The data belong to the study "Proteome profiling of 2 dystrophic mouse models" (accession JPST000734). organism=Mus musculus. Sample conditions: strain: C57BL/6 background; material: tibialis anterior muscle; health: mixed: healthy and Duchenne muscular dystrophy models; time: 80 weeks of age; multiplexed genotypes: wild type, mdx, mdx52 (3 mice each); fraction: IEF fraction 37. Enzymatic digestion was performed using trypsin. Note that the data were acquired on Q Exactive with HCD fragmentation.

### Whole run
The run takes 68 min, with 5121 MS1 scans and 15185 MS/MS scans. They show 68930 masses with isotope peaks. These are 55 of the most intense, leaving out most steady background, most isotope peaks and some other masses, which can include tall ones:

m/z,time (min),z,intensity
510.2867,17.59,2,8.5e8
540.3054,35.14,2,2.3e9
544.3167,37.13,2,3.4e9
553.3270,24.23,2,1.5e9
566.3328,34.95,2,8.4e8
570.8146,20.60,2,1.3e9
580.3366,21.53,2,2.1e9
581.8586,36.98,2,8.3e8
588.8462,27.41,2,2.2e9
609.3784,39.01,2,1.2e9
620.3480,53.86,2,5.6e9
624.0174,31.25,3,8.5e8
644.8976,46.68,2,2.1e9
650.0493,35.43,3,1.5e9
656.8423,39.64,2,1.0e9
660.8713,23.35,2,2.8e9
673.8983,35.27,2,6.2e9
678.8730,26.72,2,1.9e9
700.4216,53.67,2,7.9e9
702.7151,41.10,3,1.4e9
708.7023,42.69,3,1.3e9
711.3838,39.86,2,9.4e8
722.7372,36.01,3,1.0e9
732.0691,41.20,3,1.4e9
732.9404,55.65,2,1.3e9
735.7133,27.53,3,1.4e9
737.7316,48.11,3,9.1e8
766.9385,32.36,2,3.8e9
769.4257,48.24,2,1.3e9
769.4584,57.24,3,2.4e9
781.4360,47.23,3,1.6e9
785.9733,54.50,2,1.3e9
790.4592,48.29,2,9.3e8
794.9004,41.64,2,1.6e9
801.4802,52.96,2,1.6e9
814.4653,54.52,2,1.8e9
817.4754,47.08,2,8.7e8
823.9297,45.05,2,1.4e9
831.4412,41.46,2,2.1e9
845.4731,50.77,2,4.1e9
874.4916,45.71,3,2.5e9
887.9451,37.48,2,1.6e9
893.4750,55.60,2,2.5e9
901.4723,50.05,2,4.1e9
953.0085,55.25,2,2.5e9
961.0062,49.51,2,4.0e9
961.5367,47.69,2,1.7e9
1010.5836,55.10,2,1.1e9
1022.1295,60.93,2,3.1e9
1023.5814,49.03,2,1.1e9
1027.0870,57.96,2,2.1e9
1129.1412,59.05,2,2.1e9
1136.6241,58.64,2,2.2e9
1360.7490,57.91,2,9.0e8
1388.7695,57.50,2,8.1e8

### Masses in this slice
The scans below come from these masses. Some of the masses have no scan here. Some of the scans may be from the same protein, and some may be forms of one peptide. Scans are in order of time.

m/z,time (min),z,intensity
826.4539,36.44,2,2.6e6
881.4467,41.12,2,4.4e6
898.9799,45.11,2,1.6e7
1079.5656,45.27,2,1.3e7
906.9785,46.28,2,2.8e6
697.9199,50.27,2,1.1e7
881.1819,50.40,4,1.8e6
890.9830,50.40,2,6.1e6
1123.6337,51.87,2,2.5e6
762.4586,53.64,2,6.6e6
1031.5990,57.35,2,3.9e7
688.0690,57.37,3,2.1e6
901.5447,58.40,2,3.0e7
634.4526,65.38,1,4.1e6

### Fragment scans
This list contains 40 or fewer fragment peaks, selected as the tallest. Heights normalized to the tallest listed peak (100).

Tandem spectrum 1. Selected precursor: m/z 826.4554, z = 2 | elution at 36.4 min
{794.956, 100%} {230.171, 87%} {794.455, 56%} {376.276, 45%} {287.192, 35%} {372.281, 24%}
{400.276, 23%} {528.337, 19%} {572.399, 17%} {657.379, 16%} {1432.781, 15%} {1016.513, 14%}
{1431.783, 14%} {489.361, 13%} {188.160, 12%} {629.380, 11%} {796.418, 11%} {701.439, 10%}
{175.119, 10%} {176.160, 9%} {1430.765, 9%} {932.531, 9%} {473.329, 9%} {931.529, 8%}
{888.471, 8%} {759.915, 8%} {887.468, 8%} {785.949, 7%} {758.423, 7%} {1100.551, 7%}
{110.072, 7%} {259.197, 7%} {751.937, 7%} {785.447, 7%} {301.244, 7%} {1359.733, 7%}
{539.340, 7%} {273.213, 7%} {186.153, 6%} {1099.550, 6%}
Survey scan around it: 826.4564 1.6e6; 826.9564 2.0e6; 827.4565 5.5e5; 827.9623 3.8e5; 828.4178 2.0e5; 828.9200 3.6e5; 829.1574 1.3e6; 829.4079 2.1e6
Match: [+229.1629]-GIQETEEM[+15.9949]LK[+229.1629]
Posterior probability: 0.99
Other candidates: -
From: Mitochondrial ubiquitin ligase activator of NFKB 1 (Mul1, Q8VCM5)
Annotation:
| m/z | ion |
|---|---|
| 230.171 | cleaved tag |
| 259.197 | a1 |
| 287.192 | b1 |
| 372.281 | a2 |
| 376.276 | y1 |
| 400.276 | b2 |
| 489.361 | y2 |
| 528.337 | b3 |
| 572.399 | y3-CH4SO |
| 629.380 | a4 |
| 657.379 | b4 |
| 701.439 | y4-CH4SO |
| 758.423 | b5 |
| 794.455 | precursor-CH4SO++ |
| 794.956 | precursor-CH4SO++ isotope |
| 887.468 | b6 |
| 888.471 | b6 isotope |
| 931.529 | y6-CH4SO |
| 932.531 | y6-CH4SO isotope |
| 1016.513 | b7 |
| 1099.550 | b8-CH4SO |
| 1100.551 | b8-CH4SO isotope |

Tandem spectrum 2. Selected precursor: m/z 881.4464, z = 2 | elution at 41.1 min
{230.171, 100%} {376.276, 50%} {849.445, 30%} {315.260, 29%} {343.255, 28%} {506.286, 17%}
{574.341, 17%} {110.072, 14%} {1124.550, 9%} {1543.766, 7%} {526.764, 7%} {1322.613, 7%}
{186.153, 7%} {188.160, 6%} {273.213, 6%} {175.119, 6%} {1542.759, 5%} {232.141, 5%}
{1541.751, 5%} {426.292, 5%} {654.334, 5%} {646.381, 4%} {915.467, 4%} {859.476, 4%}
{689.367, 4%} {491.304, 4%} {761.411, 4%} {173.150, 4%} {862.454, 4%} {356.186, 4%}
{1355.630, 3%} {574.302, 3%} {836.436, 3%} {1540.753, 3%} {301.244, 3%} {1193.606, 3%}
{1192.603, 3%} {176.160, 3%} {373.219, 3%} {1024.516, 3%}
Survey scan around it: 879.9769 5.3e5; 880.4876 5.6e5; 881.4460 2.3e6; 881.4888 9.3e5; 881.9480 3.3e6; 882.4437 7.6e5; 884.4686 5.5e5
Match: [+229.1629]-IM[+15.9949]PASTFDM[+31.9898]DK[+229.1629]
Posterior probability: 0.35
Other candidates: -
From: Carnosine N-methyltransferase (Carnmt1, Q80UY1), if the peptide is right
Annotation:
| m/z | ion |
|---|---|
| 230.171 | cleaved tag |
| 315.260 | a1 |
| 343.255 | b1 |
| 376.276 | y1 |
| 426.292 | b2-CH4SO |
| 491.304 | y2 |
| 654.334 | y3 |
| 849.445 | precursor-CH4SO++ |
| 1322.613 | b10-CH4SO |
| 1355.630 | y10-CH4SO |

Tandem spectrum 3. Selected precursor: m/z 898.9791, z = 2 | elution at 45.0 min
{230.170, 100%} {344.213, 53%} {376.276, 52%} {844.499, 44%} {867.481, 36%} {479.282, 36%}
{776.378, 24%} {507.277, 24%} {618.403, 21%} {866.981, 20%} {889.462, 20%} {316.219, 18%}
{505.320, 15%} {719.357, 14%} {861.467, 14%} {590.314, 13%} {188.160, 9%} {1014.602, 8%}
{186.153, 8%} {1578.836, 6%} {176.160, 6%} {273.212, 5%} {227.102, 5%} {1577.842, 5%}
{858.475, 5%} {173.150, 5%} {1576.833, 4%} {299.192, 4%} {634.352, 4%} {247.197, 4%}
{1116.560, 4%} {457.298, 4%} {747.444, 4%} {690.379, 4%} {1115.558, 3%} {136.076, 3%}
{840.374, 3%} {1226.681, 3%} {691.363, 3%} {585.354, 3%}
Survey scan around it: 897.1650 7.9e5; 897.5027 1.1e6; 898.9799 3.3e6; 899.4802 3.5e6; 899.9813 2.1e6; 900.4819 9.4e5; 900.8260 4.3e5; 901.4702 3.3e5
Match: [+229.1629]-NYM[+15.9949]EGLPELEK[+229.1629]
Posterior probability: 0.99
Other candidates: -
From: Mitogen-activated protein kinase 12 (Mapk12, O08911)
Annotation:
| m/z | ion |
|---|---|
| 136.076 | imm Y |
| 227.102 | internal-PE |
| 230.170 | cleaved tag |
| 316.219 | a1 |
| 344.213 | b1 |
| 376.276 | y1 |
| 479.282 | a2 |
| 505.320 | y2 |
| 507.277 | b2 |
| 590.314 | b3-CH4SO |
| 618.403 | y3 |
| 719.357 | b4-CH4SO |
| 747.444 | y4 |
| 776.378 | b5-CH4SO |
| 840.374 | b5 |
| 844.499 | y5 |
| 866.981 | precursor-CH4SO++ |
| 867.481 | precursor-CH4SO++ isotope |
| 889.462 | b6-CH4SO |
| 1014.602 | y7 |
| 1115.558 | b8-CH4SO |
| 1116.560 | b8-CH4SO isotope |
| 1226.681 | y9-CH4SO |

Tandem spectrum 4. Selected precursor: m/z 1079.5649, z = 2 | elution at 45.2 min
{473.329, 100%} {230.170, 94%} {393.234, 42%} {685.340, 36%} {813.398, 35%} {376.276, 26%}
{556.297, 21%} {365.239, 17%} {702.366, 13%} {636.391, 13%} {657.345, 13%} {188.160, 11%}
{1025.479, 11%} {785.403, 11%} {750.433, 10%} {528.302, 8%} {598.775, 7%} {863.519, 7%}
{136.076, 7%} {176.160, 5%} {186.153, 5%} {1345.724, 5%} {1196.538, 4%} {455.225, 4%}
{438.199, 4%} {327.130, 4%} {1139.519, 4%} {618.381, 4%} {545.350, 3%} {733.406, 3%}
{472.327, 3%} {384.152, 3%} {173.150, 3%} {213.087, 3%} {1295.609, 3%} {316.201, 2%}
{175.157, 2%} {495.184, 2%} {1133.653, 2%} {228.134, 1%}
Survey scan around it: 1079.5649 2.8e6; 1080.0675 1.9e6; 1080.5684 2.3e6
Match: [+229.1629]-YYEQPDNGVLNYPK[+229.1629]
Posterior probability: 0.99
Other candidates: -
From: Sodium/potassium-transporting ATPase subunit beta-2 (Atp1b2, P14231)
Annotation:
| m/z | ion |
|---|---|
| 136.076 | imm Y |
| 213.087 | internal-PD |
| 228.134 | internal-LN |
| 230.170 | cleaved tag |
| 327.130 | internal-PDN |
| 365.239 | a1 |
| 376.276 | y1 |
| 384.152 | internal-PDNG |
| 393.234 | b1 |
| 473.329 | y2 |
| 528.302 | a2 |
| 556.297 | b2 |
| 618.381 | y3-H2O |
| 636.391 | y3 |
| 657.345 | a3 |
| 685.340 | b3 |
| 733.406 | y4-NH3 |
| 750.433 | y4 |
| 785.403 | a4 |
| 813.398 | b4 |
| 863.519 | y5 |
| 1025.479 | b6 |
| 1133.653 | y8 |
| 1139.519 | b7 |
| 1196.538 | b8 |
| 1295.609 | b9 |
| 1345.724 | y10 |

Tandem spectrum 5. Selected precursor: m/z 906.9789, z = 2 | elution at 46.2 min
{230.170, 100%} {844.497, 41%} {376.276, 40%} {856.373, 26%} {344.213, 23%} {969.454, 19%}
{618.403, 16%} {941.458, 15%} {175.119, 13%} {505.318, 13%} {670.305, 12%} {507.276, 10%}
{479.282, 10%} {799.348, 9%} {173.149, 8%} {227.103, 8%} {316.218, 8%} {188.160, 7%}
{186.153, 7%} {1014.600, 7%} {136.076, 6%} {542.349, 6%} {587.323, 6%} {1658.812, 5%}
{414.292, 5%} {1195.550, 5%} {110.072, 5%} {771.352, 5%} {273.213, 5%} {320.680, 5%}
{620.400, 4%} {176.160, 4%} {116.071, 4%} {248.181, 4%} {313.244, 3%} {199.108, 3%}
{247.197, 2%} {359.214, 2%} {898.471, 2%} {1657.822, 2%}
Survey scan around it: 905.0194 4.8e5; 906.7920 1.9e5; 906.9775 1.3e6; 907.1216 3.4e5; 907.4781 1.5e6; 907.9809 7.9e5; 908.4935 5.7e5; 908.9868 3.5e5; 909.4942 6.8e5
Compared with scan 3, this peptide measures about 16.00 Da heavier. Recurring here: scan 3's b1, b2, y1, y2, y3, y5 and y7. Moved by the same mass: that scan's b5 to 856.373.
Match: [+229.1629]-NYM[+31.9898]EGLPELEK[+229.1629]
Posterior probability: 0.90
Other candidates: -
From: Mitogen-activated protein kinase 12 (Mapk12, O08911)
Annotation:
| m/z | ion |
|---|---|
| 136.076 | imm Y |
| 199.108 | internal-PE-CO |
| 227.103 | internal-PE |
| 230.170 | cleaved tag |
| 316.218 | a1 |
| 344.213 | b1 |
| 376.276 | y1 |
| 479.282 | a2 |
| 505.318 | y2 |
| 507.276 | b2 |
| 618.403 | y3 |
| 670.305 | b3 |
| 771.352 | a4 |
| 799.348 | b4 |
| 844.497 | y5 |
| 856.373 | b5 |
| 898.471 | precursor-NH3++ |
| 941.458 | a6 |
| 969.454 | b6 |
| 1014.600 | y7 |
| 1195.550 | b8 |

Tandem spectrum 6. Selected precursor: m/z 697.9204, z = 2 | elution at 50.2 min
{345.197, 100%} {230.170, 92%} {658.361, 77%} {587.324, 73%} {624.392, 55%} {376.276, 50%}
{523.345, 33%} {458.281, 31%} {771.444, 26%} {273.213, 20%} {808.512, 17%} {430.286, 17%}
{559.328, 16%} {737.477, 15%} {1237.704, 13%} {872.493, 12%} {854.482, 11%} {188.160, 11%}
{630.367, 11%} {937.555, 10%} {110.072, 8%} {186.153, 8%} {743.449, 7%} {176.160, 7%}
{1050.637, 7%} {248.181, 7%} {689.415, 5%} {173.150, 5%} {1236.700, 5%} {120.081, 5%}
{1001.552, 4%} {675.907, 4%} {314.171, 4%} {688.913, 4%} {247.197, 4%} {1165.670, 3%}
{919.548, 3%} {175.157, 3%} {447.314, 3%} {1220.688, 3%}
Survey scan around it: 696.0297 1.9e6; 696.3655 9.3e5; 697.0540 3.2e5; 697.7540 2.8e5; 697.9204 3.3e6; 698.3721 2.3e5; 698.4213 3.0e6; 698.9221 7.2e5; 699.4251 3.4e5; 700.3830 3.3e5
Match: [+229.1629]-DLEAITFK[+229.1629]
Posterior probability: 0.99
Other candidates: -
From: Calpain-1 catalytic subunit (Capn1, O35350)
Annotation:
| m/z | ion |
|---|---|
| 120.081 | imm F |
| 230.170 | cleaved tag |
| 314.171 | internal-LEA |
| 345.197 | b1 |
| 376.276 | y1 |
| 430.286 | a2 |
| 458.281 | b2 |
| 523.345 | y2 |
| 559.328 | a3 |
| 587.324 | b3 |
| 624.392 | y3 |
| 630.367 | a4 |
| 658.361 | b4 |
| 688.913 | precursor-H2O++ |
| 689.415 | precursor-H2O++ isotope |
| 737.477 | y4 |
| 743.449 | a5 |
| 771.444 | b5 |
| 808.512 | y5 |
| 854.482 | b6-H2O |
| 872.493 | b6 |
| 919.548 | y6-H2O |
| 937.555 | y6 |
| 1001.552 | b7-H2O |
| 1050.637 | y7 |

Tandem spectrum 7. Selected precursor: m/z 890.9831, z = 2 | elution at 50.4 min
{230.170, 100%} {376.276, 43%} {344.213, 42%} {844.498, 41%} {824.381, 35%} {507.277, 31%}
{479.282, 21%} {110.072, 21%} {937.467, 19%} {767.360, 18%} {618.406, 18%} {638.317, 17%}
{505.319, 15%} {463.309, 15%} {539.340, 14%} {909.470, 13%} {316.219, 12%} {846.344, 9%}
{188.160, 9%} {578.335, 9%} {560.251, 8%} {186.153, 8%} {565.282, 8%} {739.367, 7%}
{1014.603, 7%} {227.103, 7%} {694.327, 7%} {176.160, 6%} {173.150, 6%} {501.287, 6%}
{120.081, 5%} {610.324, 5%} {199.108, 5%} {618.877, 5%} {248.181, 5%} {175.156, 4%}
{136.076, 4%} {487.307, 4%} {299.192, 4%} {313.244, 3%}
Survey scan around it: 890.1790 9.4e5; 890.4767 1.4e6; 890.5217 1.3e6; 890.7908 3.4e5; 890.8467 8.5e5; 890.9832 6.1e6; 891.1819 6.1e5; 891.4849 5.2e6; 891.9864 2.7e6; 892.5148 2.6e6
Relative to scan 3, this peptide measures about 15.99 Da lighter. Shared peaks include scan 3's b1, b2, y1, y2, y3, y5 and y7. Shifted by that mass: scan 3's b5 to 824.381.
Match: [+229.1629]-NYMEGLPELEK[+229.1629]
Posterior probability: 0.99
Other candidates: -
From: Mitogen-activated protein kinase 12 (Mapk12, O08911)
Annotation:
| m/z | ion |
|---|---|
| 136.076 | imm Y |
| 199.108 | internal-PE-CO |
| 227.103 | internal-PE |
| 230.170 | cleaved tag |
| 316.219 | a1 |
| 344.213 | b1 |
| 376.276 | y1 |
| 479.282 | a2 |
| 487.307 | y2-H2O |
| 505.319 | y2 |
| 507.277 | b2 |
| 610.324 | a3 |
| 618.406 | y3 |
| 638.317 | b3 |
| 739.367 | a4 |
| 767.360 | b4 |
| 824.381 | b5 |
| 844.498 | y5 |
| 909.470 | a6 |
| 937.467 | b6 |
| 1014.603 | y7 |

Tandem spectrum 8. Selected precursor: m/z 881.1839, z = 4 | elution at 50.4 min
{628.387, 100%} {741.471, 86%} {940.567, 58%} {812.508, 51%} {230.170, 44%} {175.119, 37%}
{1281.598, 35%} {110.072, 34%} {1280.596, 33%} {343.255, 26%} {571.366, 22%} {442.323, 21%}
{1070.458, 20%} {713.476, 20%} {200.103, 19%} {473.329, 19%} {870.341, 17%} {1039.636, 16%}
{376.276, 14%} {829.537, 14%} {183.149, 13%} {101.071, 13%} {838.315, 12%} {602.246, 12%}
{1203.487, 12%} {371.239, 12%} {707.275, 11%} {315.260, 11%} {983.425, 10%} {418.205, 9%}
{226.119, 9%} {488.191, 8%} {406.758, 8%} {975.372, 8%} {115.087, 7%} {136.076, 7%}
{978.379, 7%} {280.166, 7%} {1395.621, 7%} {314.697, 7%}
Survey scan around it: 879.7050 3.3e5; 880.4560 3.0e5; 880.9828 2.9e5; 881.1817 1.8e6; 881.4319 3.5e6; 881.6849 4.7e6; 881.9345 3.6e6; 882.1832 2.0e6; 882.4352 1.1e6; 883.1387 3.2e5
Match: [+229.1629]-LVEGLAQVPQGHC[+57.0215]EEHLDPLSIYC[+57.0215]EQDR
Posterior probability: 0.99
Other candidates: -
From: Tripartite motif-containing protein 72 (Trim72, Q1XH17)
Annotation:
| m/z | ion |
|---|---|
| 101.071 | imm Q |
| 110.072 | imm H |
| 136.076 | imm Y |
| 175.119 | y1 |
| 200.103 | internal-AQ |
| 226.119 | internal-PQ |
| 230.170 | cleaved tag |
| 315.260 | a1 |
| 343.255 | b1 |
| 418.205 | y3 |
| 442.323 | b2 |
| 571.366 | b3 |
| 628.387 | b4 |
| 707.275 | y5 |
| 713.476 | a5 |
| 741.471 | b5 |
| 812.508 | b6 |
| 870.341 | y6 |
| 940.567 | b7 |
| 983.425 | y7 |
| 1039.636 | b8 |
| 1070.458 | y8 |
| 1280.596 | y10 |
| 1281.598 | y10 isotope |
| 1395.621 | y11 |

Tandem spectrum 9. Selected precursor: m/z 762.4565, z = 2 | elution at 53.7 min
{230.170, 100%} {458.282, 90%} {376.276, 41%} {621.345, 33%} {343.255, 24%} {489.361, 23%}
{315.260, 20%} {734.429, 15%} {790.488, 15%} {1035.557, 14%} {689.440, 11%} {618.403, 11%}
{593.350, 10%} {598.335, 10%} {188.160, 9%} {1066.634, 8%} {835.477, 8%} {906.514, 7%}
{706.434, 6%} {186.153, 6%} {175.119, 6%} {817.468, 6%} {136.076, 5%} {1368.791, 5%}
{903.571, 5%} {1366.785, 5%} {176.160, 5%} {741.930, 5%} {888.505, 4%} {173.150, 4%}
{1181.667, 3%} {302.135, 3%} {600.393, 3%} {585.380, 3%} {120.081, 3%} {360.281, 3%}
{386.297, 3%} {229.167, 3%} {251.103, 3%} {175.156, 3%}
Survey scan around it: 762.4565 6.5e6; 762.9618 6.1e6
Match: [+229.1629]-LDYITAEIK[+229.1629]
Posterior probability: 0.99
Other candidates: -
From: Prefoldin subunit 6 (Pfdn6, Q03958)
Annotation:
| m/z | ion |
|---|---|
| 136.076 | imm Y |
| 230.170 | cleaved tag |
| 302.135 | internal-TAE |
| 315.260 | a1 |
| 343.255 | b1 |
| 376.276 | y1 |
| 458.282 | b2 |
| 489.361 | y2 |
| 593.350 | a3 |
| 600.393 | y3-H2O |
| 618.403 | y3 |
| 621.345 | b3 |
| 689.440 | y4 |
| 706.434 | a4 |
| 734.429 | b4 |
| 790.488 | y5 |
| 817.468 | b5-H2O |
| 835.477 | b5 |
| 888.505 | b6-H2O |
| 903.571 | y6 |
| 906.514 | b6 |
| 1035.557 | b7 |
| 1066.634 | y7 |
| 1181.667 | y8 |

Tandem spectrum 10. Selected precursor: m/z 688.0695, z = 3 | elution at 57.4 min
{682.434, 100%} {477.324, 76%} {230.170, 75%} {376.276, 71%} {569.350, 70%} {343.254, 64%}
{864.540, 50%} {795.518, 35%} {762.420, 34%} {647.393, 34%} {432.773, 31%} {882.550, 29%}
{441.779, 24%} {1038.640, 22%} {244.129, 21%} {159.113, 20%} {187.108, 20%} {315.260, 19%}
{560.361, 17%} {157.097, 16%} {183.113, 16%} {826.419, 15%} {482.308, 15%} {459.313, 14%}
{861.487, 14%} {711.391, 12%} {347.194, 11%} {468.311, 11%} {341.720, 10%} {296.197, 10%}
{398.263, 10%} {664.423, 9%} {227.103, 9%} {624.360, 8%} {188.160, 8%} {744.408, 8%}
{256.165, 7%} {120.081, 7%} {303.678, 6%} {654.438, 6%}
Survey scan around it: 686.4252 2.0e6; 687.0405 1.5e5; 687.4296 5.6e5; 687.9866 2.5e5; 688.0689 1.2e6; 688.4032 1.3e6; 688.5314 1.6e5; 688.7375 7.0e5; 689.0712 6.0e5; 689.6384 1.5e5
Match: [+229.1629]-IPELLSVGVVDSM[+15.9949]TK[+229.1629]
Posterior probability: 0.99
Other candidates: -
From: Leukocyte elastase inhibitor A (Serpinb1a, Q9D154)
Annotation:
| m/z | ion |
|---|---|
| 157.097 | internal-VG |
| 159.113 | internal-SV-CO |
| 187.108 | internal-SV |
| 227.103 | internal-PE |
| 230.170 | cleaved tag |
| 244.129 | internal-SVG |
| 256.165 | internal-VGV |
| 303.678 | y3-H2O++ |
| 315.260 | a1 |
| 343.254 | b1 |
| 347.194 | y4-H2O++ |
| 376.276 | y1 |
| 459.313 | y2-H2O |
| 477.324 | y2 |
| 560.361 | y3-CH4SO |
| 569.350 | b3 |
| 624.360 | y3 |
| 647.393 | y4-CH4SO |
| 654.438 | a4 |
| 664.423 | b4-H2O |
| 682.434 | b4 |
| 711.391 | y4 |
| 762.420 | y5-CH4SO |
| 795.518 | b5 |
| 826.419 | y5 |
| 861.487 | y6-CH4SO |
| 864.540 | b6-H2O |
| 882.550 | b6 |
| 1038.640 | b8 |

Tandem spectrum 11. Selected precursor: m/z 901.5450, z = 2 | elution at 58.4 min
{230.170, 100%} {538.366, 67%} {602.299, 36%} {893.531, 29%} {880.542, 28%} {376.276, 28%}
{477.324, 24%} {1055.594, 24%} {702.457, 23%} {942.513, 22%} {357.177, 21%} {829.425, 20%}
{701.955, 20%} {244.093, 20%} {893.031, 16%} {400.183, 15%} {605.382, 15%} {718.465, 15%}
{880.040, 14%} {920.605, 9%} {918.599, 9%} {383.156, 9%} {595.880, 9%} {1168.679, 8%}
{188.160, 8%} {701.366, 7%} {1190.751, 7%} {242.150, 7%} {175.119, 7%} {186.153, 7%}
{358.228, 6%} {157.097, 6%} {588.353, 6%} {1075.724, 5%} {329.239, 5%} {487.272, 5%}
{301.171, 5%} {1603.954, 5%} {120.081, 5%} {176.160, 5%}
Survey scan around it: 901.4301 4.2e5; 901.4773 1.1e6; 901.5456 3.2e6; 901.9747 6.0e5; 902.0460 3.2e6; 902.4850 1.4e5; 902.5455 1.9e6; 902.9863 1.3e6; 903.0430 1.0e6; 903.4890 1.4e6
Match: no peptide assigned

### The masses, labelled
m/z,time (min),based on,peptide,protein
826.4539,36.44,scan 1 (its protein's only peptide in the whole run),[+229.1629]-GIQETEEM[+15.9949]LK[+229.1629],Mul1 (rests on one peptide)
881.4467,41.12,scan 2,[+229.1629]-IM[+15.9949]PASTFDM[+31.9898]DK[+229.1629] (only a guess),"Carnmt1, if the peptide is right"
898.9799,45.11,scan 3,[+229.1629]-NYM[+15.9949]EGLPELEK[+229.1629],Mapk12
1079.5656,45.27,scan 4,[+229.1629]-YYEQPDNGVLNYPK[+229.1629],Atp1b2
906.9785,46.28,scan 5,[+229.1629]-NYM[+31.9898]EGLPELEK[+229.1629],Mapk12
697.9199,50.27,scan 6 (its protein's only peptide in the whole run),[+229.1629]-DLEAITFK[+229.1629],Capn1 (rests on one peptide)
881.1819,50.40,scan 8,[+229.1629]-LVEGLAQVPQGHC[+57.0215]EEHLDPLSIYC[+57.0215]EQDR,Trim72
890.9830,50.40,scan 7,[+229.1629]-NYMEGLPELEK[+229.1629],Mapk12
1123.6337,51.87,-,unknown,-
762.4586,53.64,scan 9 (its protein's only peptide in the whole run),[+229.1629]-LDYITAEIK[+229.1629],Pfdn6 (rests on one peptide)
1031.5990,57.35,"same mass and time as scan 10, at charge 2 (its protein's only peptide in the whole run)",[+229.1629]-IPELLSVGVVDSM[+15.9949]TK[+229.1629],Serpinb1a (rests on one peptide)
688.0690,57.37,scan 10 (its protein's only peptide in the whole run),[+229.1629]-IPELLSVGVVDSM[+15.9949]TK[+229.1629],Serpinb1a (rests on one peptide)
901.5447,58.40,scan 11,unknown,-
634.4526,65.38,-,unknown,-